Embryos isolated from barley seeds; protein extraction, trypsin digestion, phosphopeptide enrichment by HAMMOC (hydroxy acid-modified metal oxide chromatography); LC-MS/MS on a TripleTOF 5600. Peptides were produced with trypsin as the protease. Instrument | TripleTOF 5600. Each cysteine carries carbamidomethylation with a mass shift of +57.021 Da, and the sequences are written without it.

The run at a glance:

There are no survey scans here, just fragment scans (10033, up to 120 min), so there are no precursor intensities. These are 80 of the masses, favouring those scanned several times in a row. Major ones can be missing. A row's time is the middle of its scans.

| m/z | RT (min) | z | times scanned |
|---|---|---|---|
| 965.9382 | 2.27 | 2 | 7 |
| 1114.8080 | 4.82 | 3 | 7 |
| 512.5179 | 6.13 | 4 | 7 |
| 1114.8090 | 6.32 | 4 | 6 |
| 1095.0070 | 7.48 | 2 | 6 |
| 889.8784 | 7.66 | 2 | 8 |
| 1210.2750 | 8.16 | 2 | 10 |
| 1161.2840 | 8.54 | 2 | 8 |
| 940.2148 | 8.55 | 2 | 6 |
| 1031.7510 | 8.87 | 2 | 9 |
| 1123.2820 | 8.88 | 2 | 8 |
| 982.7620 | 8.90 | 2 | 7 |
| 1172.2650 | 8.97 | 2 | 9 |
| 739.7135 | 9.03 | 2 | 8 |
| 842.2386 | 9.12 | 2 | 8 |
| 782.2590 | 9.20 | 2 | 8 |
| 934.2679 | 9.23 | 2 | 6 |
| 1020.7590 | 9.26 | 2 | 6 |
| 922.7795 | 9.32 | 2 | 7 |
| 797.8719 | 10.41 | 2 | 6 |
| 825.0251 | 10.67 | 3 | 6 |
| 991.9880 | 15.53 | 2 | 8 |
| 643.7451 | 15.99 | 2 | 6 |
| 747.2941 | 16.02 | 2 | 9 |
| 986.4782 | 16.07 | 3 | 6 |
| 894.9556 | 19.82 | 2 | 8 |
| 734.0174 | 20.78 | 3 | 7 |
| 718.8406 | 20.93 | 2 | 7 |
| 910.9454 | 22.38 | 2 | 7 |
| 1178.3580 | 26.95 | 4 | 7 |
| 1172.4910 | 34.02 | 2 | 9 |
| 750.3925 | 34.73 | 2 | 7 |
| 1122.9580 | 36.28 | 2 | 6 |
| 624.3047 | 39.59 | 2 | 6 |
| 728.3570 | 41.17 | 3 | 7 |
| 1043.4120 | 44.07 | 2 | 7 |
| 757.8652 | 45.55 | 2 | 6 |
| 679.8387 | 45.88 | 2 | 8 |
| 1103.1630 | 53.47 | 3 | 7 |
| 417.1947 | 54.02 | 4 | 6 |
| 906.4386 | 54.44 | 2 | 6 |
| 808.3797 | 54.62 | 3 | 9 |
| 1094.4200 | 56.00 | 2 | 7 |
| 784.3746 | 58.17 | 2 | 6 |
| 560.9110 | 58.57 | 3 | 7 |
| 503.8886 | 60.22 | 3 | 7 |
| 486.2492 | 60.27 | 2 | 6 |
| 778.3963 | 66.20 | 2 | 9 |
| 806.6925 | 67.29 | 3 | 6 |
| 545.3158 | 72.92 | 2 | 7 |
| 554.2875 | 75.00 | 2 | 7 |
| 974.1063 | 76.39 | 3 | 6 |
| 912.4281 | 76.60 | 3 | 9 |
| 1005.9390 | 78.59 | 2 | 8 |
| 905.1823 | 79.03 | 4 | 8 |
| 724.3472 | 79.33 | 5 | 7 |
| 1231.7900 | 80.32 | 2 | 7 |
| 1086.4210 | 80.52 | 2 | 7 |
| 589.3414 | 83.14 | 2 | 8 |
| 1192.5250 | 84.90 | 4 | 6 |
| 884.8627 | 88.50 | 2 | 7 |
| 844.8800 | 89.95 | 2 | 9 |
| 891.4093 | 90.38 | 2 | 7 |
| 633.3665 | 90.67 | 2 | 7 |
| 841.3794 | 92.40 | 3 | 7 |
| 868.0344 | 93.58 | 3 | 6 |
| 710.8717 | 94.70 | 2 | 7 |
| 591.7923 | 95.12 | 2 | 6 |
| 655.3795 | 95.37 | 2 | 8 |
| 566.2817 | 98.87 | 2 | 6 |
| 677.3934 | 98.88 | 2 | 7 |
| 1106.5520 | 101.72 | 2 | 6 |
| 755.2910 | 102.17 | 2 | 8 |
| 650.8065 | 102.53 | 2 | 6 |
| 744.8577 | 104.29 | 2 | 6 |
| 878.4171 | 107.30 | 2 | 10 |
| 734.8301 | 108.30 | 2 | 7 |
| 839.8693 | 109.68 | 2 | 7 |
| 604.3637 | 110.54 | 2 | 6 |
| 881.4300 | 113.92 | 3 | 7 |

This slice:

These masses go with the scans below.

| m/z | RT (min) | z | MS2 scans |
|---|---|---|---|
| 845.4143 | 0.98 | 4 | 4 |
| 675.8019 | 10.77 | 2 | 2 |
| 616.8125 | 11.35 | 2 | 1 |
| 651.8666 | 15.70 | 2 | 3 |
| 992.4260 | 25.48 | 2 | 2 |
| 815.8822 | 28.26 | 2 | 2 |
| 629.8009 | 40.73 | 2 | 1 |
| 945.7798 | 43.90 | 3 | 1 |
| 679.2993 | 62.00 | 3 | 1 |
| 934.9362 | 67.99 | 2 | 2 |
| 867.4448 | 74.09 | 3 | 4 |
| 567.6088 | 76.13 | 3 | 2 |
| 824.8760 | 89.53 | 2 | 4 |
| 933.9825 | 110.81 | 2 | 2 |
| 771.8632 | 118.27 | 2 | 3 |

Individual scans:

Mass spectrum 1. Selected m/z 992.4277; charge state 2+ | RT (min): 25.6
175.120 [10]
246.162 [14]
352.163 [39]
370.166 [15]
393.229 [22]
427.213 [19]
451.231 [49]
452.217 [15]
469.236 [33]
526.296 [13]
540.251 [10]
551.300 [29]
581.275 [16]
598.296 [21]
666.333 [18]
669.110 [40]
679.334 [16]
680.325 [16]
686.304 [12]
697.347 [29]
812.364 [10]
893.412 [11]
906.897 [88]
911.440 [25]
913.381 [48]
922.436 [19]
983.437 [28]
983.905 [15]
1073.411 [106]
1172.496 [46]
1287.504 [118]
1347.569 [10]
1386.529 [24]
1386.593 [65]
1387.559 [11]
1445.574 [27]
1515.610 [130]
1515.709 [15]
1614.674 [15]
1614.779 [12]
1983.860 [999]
Top hit: GNPTVEVDVCCSDGTFAR
Certainty: confident, 99%
Ion assignments: 175.120 y1, 352.163 b4-H2O, 370.166 b4, 393.229 y3, 451.231 b5-H2O, 452.217 b5-NH3, 469.236 b5, 551.300 y5, 666.333 y6, 679.334 b7-H2O, 680.325 b7-NH3, 697.347 b7, 812.364 b8, 906.897 y16++, 911.440 b9, 913.381 y8, 983.437 prec-H2O++, 983.905 prec-NH3++, 1073.411 y9, 1172.496 y10, 1287.504 y11, 1386.593 y12, 1515.610 y13, 1614.674 y14, 1983.860 prec

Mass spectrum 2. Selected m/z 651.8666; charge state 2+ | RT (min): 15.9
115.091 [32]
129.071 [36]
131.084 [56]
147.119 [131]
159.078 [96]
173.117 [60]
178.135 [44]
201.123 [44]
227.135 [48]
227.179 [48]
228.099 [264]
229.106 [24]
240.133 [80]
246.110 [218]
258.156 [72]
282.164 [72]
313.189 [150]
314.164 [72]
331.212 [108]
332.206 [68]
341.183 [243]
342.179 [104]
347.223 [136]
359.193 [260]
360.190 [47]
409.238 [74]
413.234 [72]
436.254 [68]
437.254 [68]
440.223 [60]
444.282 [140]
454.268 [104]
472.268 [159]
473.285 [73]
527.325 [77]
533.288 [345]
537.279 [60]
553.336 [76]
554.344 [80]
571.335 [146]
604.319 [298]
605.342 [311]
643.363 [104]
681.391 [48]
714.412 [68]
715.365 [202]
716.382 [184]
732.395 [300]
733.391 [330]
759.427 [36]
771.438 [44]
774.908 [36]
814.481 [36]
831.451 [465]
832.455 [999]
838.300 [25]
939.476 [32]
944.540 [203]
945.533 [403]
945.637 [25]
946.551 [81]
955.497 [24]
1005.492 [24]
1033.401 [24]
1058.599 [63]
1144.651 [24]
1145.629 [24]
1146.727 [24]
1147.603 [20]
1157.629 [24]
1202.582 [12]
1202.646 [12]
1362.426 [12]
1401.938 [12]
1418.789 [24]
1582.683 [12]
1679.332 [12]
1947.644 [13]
Top hit: TGSLLVQAGETVK
Certainty: confident, 99%
Ion assignments: 131.084 a2, 159.078 b2, 201.123 int. SL, 228.099 b3-H2O, 246.110 b3, 341.183 b4-H2O, 347.223 y3, 359.193 b4, 444.282 a5, 454.268 b5-H2O, 472.268 b5, 533.288 y5, 553.336 b6-H2O, 571.335 b6, 604.319 y6, 643.363 prec-NH3++, 681.391 b7-H2O, 715.365 y7-NH3, 732.395 y7, 831.451 y8, 939.476 b10-NH3, 944.540 y9, 1144.651 y11

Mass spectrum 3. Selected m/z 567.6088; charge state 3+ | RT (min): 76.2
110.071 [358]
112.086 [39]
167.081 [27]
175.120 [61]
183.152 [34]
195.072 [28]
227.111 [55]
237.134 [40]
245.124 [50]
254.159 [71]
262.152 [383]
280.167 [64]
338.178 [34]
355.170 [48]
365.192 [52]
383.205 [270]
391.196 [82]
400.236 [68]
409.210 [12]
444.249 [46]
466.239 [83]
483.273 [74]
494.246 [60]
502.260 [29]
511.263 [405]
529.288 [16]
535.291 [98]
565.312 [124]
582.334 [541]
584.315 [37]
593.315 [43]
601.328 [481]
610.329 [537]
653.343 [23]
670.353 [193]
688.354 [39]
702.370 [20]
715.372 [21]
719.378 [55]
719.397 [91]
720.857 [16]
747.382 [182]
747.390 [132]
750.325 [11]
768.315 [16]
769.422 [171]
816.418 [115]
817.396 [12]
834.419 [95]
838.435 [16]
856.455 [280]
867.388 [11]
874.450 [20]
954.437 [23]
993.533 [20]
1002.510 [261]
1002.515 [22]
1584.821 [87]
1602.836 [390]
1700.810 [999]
Top hit: RPEQVHSVS[Phospho]PIESR
Certainty: confident, 99%
Ion assignments: 110.071 Imm-H, 112.086 Imm-R-NH3, 175.120 y1, 237.134 b2-NH3, 245.124 y2-NH3, 254.159 b2, 262.152 y2, 365.192 b3-H2O, 383.205 b3, 391.196 y3, 511.263 b4, 582.334 a5, 584.315 y5-NH3, 593.315 b5-NH3, 601.328 y5, 610.329 b5, 670.353 y6-H3PO4, 719.397 a6, 747.390 b6, 750.325 y6-H2O, 768.315 y6, 769.422 y7-H3PO4, 816.418 b7-H2O, 817.396 b7-NH3, 834.419 b7, 856.455 y8-H3PO4, 867.388 y7, 954.437 y8, 1002.510 b9-H3PO4, 1700.810 prec

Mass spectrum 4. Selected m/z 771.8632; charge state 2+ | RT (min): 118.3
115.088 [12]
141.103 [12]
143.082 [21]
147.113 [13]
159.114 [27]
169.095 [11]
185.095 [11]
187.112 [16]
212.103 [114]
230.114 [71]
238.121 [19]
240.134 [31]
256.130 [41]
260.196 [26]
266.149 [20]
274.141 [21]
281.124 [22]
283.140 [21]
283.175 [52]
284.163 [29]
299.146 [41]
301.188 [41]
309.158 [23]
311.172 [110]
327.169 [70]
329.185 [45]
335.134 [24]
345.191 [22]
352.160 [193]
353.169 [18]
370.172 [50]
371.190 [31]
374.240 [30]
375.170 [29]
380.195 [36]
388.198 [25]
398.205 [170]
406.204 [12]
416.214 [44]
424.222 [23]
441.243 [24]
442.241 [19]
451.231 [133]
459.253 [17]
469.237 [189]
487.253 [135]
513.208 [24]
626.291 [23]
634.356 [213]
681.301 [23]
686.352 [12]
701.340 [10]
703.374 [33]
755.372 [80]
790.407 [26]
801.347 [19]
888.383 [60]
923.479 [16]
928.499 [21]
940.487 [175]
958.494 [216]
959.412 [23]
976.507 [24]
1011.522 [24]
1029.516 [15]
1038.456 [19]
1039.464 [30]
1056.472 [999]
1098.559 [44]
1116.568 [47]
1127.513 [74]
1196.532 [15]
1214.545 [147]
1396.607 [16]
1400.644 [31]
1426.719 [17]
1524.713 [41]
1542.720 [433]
Top hit: AASVSAPASS[Phospho]PYNLK
Certainty: confident, 98%
Ion assignments: 115.088 a2, 141.103 int. AP-CO, 143.082 b2, 147.113 y1, 169.095 int. AP, 212.103 b3-H2O, 230.114 b3, 240.134 int. APA, 256.130 int. SAP, 260.196 y2, 274.141 int. SVS, 301.188 a4, 311.172 b4-H2O, 327.169 int. SAPA, 329.185 b4, 374.240 y3, 398.205 b5-H2O, 416.214 b5, 459.253 a6, 469.237 b6-H2O, 487.253 b6, 634.356 y5, 703.374 y6-H3PO4, 790.407 y7-H3PO4, 801.347 y6, 888.383 y7, 958.494 y9-H3PO4, 1038.456 y9-H2O, 1056.472 y9, 1116.568 y11-H3PO4, 1127.513 y10, 1196.532 y11-H2O, 1214.545 y11, 1396.607 b14, 1400.644 y13, 1542.720 prec

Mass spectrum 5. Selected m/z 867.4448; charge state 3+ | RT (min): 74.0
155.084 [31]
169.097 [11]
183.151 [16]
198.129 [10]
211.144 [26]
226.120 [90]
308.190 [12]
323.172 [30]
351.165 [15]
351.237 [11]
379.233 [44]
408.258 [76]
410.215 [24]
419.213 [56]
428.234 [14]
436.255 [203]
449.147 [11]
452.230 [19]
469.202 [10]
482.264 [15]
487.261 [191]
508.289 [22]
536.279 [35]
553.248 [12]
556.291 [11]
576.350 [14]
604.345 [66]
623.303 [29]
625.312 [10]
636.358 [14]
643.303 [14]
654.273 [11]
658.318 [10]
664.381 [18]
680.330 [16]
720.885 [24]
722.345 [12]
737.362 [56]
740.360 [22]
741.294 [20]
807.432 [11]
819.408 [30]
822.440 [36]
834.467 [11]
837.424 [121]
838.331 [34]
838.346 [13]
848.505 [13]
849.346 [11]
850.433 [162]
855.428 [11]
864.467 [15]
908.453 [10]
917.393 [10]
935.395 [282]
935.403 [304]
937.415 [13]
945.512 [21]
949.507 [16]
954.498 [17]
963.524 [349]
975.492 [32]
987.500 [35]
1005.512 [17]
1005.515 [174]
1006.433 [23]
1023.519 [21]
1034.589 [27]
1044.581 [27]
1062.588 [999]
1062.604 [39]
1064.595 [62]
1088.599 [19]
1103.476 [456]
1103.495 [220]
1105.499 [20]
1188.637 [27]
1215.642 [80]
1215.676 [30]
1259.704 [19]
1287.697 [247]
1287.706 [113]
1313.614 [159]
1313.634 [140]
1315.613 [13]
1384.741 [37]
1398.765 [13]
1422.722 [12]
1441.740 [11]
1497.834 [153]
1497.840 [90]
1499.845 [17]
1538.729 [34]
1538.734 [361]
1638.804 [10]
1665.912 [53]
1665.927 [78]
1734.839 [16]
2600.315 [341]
Top hit: VDALHSGGILVPGAPLPAPPSS[Phospho]PSQR
Certainty: fairly confident, 90%
Could also be: VDALHSGGILVPGAPLPAPPS[Phospho]SPSQR, doubtful, 10%
Localization is not certain.
Ion assignments under the best match: 169.097 int. AP, 211.144 int. PL, 226.120 int. PGA, 323.172 int. PGAP, 379.233 int. APLP, 419.213 y8-H3PO4++, 436.255 int. PGAPL, 482.264 b10++, 487.261 y4, 508.289 a5, 536.279 b5, 556.291 y5-H3PO4, 623.303 b6, 643.303 y6-H3PO4, 654.273 y5, 680.330 b7, 720.885 y15-H3PO4++, 737.362 b8, 740.360 y7-H3PO4, 741.294 y6, 819.408 y16++, 822.440 a9, 837.424 y8-H3PO4, 838.346 y7, 850.433 b9, 908.453 y9-H3PO4, 917.393 y8-H2O, 935.395 y8, 945.512 b10-H2O, 963.524 b10, 1005.512 y10-H3PO4, 1006.433 y9, 1044.581 b11-H2O, 1062.588 b11, 1103.495 y10, 1215.642 y12-H3PO4, 1259.704 a14, 1287.706 b14, 1313.634 y12, 1384.741 b15, 1497.840 b16, 1538.734 y15, 1665.927 b18, 2600.315 prec

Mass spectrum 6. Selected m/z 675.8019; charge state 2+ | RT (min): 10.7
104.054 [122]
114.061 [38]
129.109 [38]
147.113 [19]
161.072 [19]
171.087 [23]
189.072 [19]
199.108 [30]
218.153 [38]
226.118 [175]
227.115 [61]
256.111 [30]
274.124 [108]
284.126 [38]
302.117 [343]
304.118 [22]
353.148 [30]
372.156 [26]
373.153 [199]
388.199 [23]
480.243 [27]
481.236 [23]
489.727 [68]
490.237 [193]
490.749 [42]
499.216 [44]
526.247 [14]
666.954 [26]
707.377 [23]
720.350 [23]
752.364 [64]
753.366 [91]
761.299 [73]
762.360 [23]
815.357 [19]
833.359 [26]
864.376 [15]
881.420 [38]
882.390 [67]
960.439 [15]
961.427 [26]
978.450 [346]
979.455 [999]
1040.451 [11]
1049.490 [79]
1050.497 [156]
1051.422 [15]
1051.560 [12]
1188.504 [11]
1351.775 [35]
Top hit: [Acetyl]-AGMAPEGSQFDAK
Certainty: confident, 99%
Ion assignments: 104.054 Imm-M, 147.113 y1, 218.153 y2, 274.124 a3, 284.126 int. PEG, 302.117 b3, 373.153 b4, 480.243 y4, 489.727 y9++, 499.216 int. PEGSQ, 752.364 y7, 864.376 y8-NH3, 960.439 y9-H2O, 961.427 y9-NH3, 978.450 y9, 1049.490 y10

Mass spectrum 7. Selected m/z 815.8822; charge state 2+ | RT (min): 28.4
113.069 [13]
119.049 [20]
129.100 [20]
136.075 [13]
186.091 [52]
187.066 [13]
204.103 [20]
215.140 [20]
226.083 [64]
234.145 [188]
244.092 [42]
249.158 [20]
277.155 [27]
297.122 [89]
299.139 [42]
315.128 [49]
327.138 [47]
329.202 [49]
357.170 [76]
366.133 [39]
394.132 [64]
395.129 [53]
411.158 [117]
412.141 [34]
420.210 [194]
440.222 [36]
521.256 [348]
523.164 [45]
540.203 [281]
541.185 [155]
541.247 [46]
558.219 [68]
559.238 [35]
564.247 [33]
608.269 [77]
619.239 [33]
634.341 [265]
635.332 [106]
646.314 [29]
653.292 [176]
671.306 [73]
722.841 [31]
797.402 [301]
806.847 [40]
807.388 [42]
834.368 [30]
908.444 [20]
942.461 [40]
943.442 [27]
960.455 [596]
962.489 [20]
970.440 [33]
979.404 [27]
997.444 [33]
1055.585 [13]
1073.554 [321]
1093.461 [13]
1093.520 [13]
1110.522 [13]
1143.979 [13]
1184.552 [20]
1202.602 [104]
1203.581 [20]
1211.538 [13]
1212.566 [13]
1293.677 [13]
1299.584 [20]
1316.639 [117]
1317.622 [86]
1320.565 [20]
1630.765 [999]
Top hit: EGQNEIYYITGESK
Certainty: confident, 99%
Ion assignments: 136.075 Imm-Y, 215.140 int. IT, 226.083 int. NE-H2O, 234.145 y2, 244.092 int. NE, 249.158 int. IY-CO, 277.155 int. IY, 297.122 b3-H2O, 315.128 b3, 411.158 b4-H2O, 412.141 b4-NH3, 420.210 y4, 440.222 int. IYY, 521.256 y5, 540.203 b5-H2O, 541.185 b5-NH3, 558.219 b5, 634.341 y6, 653.292 b6-H2O, 671.306 b6, 722.841 y12++, 797.402 y7, 834.368 b7, 942.461 y8-H2O, 943.442 y8-NH3, 960.455 y8, 979.404 b8-H2O, 997.444 b8, 1073.554 y9, 1110.522 b9, 1202.602 y10, 1211.538 b10, 1316.639 y11, 1630.765 prec

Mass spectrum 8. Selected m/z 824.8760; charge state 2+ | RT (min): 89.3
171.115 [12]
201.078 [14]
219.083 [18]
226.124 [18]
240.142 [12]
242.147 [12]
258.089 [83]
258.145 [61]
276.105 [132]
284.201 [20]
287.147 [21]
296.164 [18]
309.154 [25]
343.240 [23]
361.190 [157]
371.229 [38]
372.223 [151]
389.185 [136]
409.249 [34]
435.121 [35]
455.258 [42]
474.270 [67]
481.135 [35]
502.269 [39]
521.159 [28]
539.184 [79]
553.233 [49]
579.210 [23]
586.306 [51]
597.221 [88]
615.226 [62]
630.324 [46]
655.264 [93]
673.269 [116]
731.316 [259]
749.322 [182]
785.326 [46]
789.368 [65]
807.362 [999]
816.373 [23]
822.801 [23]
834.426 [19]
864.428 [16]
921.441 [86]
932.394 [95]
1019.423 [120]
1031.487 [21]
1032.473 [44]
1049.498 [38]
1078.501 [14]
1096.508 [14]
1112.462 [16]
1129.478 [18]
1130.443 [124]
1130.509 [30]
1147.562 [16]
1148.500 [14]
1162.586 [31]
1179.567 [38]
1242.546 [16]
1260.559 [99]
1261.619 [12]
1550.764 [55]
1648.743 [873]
Top hit: MSGLLQSFTMT[Phospho]PQK
Certainty: confident, 99%
Ion assignments: 219.083 b2, 258.089 b3-H2O, 258.145 y2-NH3, 276.105 b3, 361.190 a4, 371.229 int. SGLL, 372.223 y3, 389.185 b4, 455.258 y4-H3PO4, 474.270 a5, 502.269 b5, 553.233 y4, 586.306 y5-H3PO4, 630.324 b6, 785.326 y6, 816.373 prec-NH3++, 834.426 y7-H3PO4, 864.428 b8, 921.441 y8-H3PO4, 932.394 y7, 1019.423 y8, 1049.498 y9-H3PO4, 1078.501 b10-H2O, 1096.508 b10, 1129.478 y9-H2O, 1130.443 y9-NH3, 1162.586 y10-H3PO4, 1179.567 b11-H3PO4, 1242.546 y10-H2O, 1260.559 y10, 1648.743 prec

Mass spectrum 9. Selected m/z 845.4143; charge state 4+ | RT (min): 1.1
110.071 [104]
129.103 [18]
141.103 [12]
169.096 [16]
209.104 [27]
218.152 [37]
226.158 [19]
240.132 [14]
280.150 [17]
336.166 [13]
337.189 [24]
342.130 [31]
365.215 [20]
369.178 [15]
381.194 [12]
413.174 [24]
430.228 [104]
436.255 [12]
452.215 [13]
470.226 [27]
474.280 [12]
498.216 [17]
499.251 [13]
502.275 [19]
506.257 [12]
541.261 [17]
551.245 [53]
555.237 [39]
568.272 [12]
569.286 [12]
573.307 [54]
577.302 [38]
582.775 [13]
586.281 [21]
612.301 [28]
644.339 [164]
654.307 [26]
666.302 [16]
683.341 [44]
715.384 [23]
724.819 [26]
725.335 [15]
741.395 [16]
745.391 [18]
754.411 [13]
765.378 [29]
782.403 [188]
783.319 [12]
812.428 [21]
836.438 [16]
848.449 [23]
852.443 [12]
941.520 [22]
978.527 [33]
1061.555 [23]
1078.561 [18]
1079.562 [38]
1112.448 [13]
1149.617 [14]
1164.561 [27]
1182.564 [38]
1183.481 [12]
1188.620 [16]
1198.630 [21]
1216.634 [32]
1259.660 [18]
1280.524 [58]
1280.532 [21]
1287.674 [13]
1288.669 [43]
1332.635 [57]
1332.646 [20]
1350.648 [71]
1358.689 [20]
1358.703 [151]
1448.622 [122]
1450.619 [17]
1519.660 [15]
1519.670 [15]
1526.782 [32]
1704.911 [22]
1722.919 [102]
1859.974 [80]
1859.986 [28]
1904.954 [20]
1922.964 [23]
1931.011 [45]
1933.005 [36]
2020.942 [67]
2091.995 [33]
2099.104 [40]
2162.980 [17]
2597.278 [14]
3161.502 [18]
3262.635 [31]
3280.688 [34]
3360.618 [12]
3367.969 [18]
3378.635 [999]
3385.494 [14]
Top hit: KPEDAAAVPVTHAAPAPVHAPAPAAEEVSS[Phospho]PDAK
Certainty: fairly confident, 90%
Could also be: KPEDAAAVPVTHAAPAPVHAPAPAAEEVS[Phospho]SPDAK, doubtful, 5%
Localization is not certain.
Ion assignments under the best match: 110.071 Imm-H, 129.103 y1-H2O, 169.096 b3-H2O++, 209.104 int. HA, 218.152 y2, 226.158 b2, 240.132 int. AAP, 337.189 b3-H2O, 342.130 int. PED, 365.215 int. PAPV, 369.178 int. PAAE, 430.228 y4, 452.215 b4-H2O, 470.226 b4, 498.216 int. PAAEE, 499.251 y5-H3PO4, 502.275 int. PAPVH, 541.261 b5, 555.237 int. PEDAAA, 586.281 y6-H3PO4, 612.301 b6, 644.339 b13++, 666.302 b7-NH3, 683.341 b7, 724.819 y14++, 754.411 a8, 765.378 b8-NH3, 782.403 b8, 783.319 y7, 812.428 b17++, 978.527 b10, 1061.555 b11-H2O, 1079.562 b11, 1112.448 y10, 1182.564 y12-H3PO4, 1183.481 y11, 1198.630 b12-H2O, 1216.634 b12, 1280.532 y12, 1287.674 b13, 1350.648 y14-H3PO4, 1358.703 b14, 1448.622 y14, 1519.670 y15, 1526.782 b16, 1704.911 b18-H2O, 1722.919 b18, 1859.974 b19, 1922.964 y20-H3PO4, 1931.011 b20, 2020.942 y20, 2091.995 y21, 2099.104 b22, 2162.980 y22, 2597.278 y26, 3161.502 b32, 3378.635 prec

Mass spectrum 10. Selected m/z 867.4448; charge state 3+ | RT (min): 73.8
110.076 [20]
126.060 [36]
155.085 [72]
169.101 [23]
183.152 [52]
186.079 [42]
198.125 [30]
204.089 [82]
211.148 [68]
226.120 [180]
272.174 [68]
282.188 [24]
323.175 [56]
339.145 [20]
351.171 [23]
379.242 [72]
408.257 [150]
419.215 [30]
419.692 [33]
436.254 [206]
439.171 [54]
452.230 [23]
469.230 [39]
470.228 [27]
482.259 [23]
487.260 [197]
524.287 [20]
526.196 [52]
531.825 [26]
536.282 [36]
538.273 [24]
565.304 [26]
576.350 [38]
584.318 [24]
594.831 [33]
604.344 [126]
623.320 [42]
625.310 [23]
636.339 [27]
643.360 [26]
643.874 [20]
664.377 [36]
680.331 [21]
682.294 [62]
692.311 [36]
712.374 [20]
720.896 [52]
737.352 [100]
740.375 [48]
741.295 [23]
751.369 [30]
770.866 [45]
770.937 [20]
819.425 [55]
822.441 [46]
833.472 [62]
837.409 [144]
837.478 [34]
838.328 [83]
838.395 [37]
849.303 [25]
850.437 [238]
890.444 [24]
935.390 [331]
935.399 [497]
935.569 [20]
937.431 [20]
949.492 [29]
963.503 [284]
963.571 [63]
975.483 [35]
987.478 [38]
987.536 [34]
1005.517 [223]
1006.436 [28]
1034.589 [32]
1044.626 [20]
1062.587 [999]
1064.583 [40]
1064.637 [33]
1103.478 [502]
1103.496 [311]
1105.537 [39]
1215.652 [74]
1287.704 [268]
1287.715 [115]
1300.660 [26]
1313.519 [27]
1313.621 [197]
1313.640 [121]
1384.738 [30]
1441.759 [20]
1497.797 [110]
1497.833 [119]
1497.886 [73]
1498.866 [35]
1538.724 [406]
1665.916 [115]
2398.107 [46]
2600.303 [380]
Same precursor as scan 5 and at about the same time. Shared peaks include that scan's b18, y4, y6, y8, y9, y10, y12 and y15.
Top hit: VDALHSGGILVPGAPLPAPPSS[Phospho]PSQR
Certainty: leaning, 80%
Could also be: VDALHSGGILVPGAPLPAPPS[Phospho]SPSQR, doubtful, 15%
Localization is not certain.
Ion assignments under the best match: 419.215 y8-H3PO4++, 436.254 int. PGAPL, 470.228 y4-NH3, 482.259 b10++, 487.260 y4, 536.282 b5, 623.320 b6, 680.331 b7, 720.896 y15-H3PO4++, 737.352 b8, 740.375 y7-H3PO4, 741.295 y6, 822.441 a9, 833.472 b18++, 837.409 y8-H3PO4, 850.437 b9, 935.399 y8, 1005.517 y10-H3PO4, 1006.436 y9, 1034.589 a11, 1062.587 b11, 1103.496 y10, 1215.652 y12-H3PO4, 1287.704 b14, 1300.660 prec++, 1313.621 y12, 1384.738 b15, 1497.833 b16, 1538.724 y15, 1665.916 b18, 2600.303 prec

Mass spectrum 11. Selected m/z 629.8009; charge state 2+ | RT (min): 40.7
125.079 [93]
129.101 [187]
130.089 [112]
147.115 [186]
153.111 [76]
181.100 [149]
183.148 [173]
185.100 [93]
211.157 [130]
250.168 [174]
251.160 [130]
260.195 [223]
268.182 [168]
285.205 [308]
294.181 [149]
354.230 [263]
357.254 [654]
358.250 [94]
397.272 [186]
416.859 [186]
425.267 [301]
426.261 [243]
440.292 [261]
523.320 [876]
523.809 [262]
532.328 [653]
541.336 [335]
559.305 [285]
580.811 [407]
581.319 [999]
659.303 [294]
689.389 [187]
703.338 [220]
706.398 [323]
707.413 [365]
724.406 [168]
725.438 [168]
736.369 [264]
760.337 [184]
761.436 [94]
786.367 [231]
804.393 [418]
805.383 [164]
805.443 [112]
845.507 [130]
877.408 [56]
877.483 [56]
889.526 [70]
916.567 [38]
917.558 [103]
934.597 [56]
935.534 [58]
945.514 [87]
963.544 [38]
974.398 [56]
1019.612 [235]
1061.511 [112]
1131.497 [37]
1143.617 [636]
Top hit: KRS[Phospho]APTT[Phospho]PIK
Certainty: fairly confident, 90%
Could also be: KRS[Phospho]APT[Phospho]TPIK, doubtful, 10%
Localization is not certain.
Ion assignments under the best match: 129.101 y1-H2O, 130.089 y1-NH3, 147.115 y1, 260.195 y2, 268.182 b2-NH3, 285.205 b2, 354.230 b3-H3PO4, 357.254 y3, 425.267 b4-H3PO4, 440.292 y4-H3PO4, 541.336 y5-H3PO4, 580.811 prec-H3PO4++, 703.338 b6-H2O, 736.369 y6, 804.393 b7-H3PO4, 974.398 y8

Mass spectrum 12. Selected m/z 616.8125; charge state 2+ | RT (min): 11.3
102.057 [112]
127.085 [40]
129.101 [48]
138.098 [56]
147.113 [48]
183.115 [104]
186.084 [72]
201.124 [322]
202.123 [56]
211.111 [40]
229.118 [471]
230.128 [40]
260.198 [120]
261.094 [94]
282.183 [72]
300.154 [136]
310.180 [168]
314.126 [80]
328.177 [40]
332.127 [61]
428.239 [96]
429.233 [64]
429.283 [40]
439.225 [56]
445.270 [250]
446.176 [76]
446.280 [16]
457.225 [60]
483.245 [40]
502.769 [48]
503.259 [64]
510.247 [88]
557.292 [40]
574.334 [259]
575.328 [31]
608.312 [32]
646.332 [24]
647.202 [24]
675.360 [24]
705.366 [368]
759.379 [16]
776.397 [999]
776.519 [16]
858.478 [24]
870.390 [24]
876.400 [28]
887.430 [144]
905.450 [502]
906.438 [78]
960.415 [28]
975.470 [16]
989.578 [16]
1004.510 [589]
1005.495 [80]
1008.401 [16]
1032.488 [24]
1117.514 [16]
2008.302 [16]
Top hit: EVVEAMEGQLK
Certainty: confident, 99%
Ion assignments: 102.057 a1, 129.101 y1-H2O, 147.113 y1, 201.124 a2, 211.111 b2-H2O, 229.118 b2, 260.198 y2, 300.154 int. VEA, 310.180 b3-H2O, 332.127 int. EAM, 429.233 a4, 439.225 b4-H2O, 445.270 y4, 457.225 b4, 510.247 b5-H2O, 557.292 y5-NH3, 608.312 prec-NH3++, 705.366 y6, 759.379 y7-NH3, 776.397 y7, 887.430 y8-H2O, 905.450 y8, 1004.510 y9

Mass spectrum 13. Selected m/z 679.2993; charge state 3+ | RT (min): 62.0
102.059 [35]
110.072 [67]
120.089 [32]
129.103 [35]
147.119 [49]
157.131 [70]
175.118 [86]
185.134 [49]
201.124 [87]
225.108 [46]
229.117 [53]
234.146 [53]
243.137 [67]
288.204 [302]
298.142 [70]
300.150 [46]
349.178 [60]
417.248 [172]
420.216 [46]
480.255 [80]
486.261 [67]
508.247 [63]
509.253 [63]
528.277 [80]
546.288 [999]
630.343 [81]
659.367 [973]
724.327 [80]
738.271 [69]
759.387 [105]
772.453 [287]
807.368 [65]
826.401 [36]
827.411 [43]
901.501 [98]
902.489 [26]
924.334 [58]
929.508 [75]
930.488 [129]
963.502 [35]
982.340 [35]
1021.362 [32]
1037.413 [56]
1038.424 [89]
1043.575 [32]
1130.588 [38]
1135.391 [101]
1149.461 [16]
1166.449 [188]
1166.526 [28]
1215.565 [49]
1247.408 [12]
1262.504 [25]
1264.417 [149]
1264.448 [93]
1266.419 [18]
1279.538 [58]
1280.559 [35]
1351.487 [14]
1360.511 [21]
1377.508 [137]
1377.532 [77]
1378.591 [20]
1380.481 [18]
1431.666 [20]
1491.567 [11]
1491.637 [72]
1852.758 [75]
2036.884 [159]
Top hit: LADAHSET[Phospho]DDELIEELR
Certainty: fairly confident, 95%
Could also be: LADAHS[Phospho]ETDDELIEELR, doubtful, 5%
Localization is not certain.
Ion assignments under the best match: 110.072 Imm-H, 157.131 a2, 175.118 y1, 288.204 y2, 298.142 b6++, 300.150 b3, 417.248 y3, 480.255 a5, 508.247 b5, 528.277 y4-H2O, 546.288 y4, 659.367 y5, 724.327 b7, 772.453 y6, 807.368 b8-H3PO4, 901.501 y7, 1037.413 b10-H3PO4, 1135.391 b10, 1166.449 b11-H3PO4, 1264.448 b11, 1279.538 b12-H3PO4, 1377.532 b12

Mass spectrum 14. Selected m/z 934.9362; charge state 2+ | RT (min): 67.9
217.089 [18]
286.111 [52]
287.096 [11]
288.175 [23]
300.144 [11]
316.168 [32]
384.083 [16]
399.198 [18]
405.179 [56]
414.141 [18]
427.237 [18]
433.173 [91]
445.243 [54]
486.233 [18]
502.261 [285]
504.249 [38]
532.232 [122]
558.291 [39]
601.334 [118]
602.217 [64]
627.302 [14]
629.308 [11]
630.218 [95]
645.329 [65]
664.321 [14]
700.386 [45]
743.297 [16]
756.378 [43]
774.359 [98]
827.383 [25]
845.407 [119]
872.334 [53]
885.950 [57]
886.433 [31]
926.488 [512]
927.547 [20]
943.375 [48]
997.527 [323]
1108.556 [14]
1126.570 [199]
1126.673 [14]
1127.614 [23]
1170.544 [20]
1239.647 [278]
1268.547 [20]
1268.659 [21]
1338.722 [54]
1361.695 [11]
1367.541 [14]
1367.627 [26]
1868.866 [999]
Top hit: S[Phospho]ESFVLEAPEVVGPSNK
Certainty: leaning, 65%
Could also be: SES[Phospho]FVLEAPEVVGPSNK, doubtful, 30%
Localization is not certain.
Ion assignments under the best match: 384.083 b3, 427.237 y4-H2O, 433.173 b4-H3PO4, 445.243 y4, 502.261 y5, 532.232 b5-H3PO4, 601.334 y6, 602.217 a5, 630.218 b5, 645.329 b6-H3PO4, 700.386 y7, 743.297 b6, 774.359 b7-H3PO4, 845.407 b8-H3PO4, 872.334 b7, 885.950 prec-H3PO4++, 926.488 y9, 943.375 b8, 997.527 y10, 1108.556 y11-H2O, 1126.570 y11, 1239.647 y12, 1268.547 b11, 1338.722 y13, 1367.627 b12, 1868.866 prec

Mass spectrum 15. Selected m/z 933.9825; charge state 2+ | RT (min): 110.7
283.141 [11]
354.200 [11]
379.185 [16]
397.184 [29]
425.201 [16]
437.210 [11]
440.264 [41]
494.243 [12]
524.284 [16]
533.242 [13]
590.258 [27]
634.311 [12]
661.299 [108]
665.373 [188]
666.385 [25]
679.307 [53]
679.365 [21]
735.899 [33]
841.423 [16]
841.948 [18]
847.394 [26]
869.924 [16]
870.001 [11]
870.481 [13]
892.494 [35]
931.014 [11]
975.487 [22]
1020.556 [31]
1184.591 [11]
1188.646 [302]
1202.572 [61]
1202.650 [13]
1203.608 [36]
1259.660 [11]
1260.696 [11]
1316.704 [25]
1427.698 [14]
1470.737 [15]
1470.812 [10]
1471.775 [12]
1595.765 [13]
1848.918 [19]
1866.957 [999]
Top hit: AGGPGGPGGAPAGAGAVPGAPAPR
Certainty: fairly confident, 90%
Ion assignments: 283.141 b4, 397.184 b6, 440.264 y4, 494.243 b7, 533.242 b8-H2O, 590.258 b9-H2O, 661.299 b10-H2O, 665.373 y7, 679.307 b10, 735.899 y18++, 847.394 b12, 892.494 y10, 1020.556 y12, 1184.591 b17-H2O, 1188.646 y14, 1202.572 b17, 1316.704 y16, 1427.698 b20, 1595.765 b22, 1866.957 prec

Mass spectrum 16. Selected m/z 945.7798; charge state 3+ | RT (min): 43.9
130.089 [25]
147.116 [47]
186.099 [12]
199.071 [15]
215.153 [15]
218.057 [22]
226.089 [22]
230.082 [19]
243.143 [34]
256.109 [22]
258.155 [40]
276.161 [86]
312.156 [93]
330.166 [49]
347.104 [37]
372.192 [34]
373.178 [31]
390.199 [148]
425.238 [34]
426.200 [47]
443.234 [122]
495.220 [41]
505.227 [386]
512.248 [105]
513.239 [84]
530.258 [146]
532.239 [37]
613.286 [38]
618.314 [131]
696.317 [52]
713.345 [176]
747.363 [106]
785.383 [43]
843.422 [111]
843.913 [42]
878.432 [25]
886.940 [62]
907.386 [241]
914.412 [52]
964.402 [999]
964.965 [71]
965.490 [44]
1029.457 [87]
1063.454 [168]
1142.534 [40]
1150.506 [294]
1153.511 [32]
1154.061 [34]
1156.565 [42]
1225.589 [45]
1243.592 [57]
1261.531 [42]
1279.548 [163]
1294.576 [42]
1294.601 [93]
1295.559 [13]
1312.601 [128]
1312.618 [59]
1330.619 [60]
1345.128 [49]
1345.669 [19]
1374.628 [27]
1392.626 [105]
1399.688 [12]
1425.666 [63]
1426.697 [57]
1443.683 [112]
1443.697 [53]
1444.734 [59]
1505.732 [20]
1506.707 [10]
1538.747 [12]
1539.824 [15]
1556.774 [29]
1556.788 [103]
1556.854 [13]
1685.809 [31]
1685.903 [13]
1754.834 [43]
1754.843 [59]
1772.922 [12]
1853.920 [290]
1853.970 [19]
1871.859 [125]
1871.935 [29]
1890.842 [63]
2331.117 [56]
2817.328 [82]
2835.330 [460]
Top hit: LSGNASPSAEDLTSILESVGCEIDNEK
Certainty: confident, 99%
Ion assignments: 130.089 y1-NH3, 276.161 y2, 312.156 int. DLT-H2O, 330.166 int. DLT, 347.104 int. GCE, 372.192 b4, 373.178 y3-NH3, 390.199 y3, 426.200 b5-NH3, 505.227 y4, 512.248 b6-H2O, 513.239 b6-NH3, 530.258 b6, 532.239 y9++, 613.286 int. PSAEDL, 618.314 y5, 747.363 y6, 785.383 b9, 907.386 y7, 914.412 b10, 964.402 y8, 1029.457 b11, 1063.454 y9, 1142.534 b12, 1150.506 y10, 1225.589 b13-H2O, 1243.592 b13, 1261.531 y11-H2O, 1279.548 y11, 1312.601 b14-H2O, 1330.619 b14, 1374.628 y12-H2O, 1392.626 y12, 1425.666 b15-H2O, 1426.697 b15-NH3, 1443.697 b15, 1505.732 y13, 1538.747 b16-H2O, 1556.774 b16, 1685.809 b17, 1754.843 b18-H2O, 1853.920 b19-H2O, 1871.935 b19, 2331.117 b23, 2835.330 prec

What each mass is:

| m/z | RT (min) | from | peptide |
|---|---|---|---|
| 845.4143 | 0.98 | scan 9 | KPEDAAAVPVTHAAPAPVHAPAPAAEEVSS[Phospho]PDAK (site uncertain) |
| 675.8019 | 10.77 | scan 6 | [Acetyl]-AGMAPEGSQFDAK |
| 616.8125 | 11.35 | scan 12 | EVVEAMEGQLK |
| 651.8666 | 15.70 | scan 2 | TGSLLVQAGETVK |
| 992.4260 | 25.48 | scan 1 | GNPTVEVDVCCSDGTFAR |
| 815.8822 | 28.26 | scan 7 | EGQNEIYYITGESK |
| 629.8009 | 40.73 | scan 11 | KRS[Phospho]APTT[Phospho]PIK (site uncertain) |
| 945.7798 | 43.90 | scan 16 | LSGNASPSAEDLTSILESVGCEIDNEK |
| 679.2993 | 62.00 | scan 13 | LADAHSET[Phospho]DDELIEELR (site uncertain) |
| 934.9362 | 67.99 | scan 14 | S[Phospho]ESFVLEAPEVVGPSNK (site uncertain) |
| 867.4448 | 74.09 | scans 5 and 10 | VDALHSGGILVPGAPLPAPPSS[Phospho]PSQR (site uncertain) |
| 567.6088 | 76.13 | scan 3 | RPEQVHSVS[Phospho]PIESR |
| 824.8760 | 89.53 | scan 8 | MSGLLQSFTMT[Phospho]PQK |
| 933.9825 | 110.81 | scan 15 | AGGPGGPGGAPAGAGAVPGAPAPR |
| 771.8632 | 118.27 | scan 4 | AASVSAPASS[Phospho]PYNLK |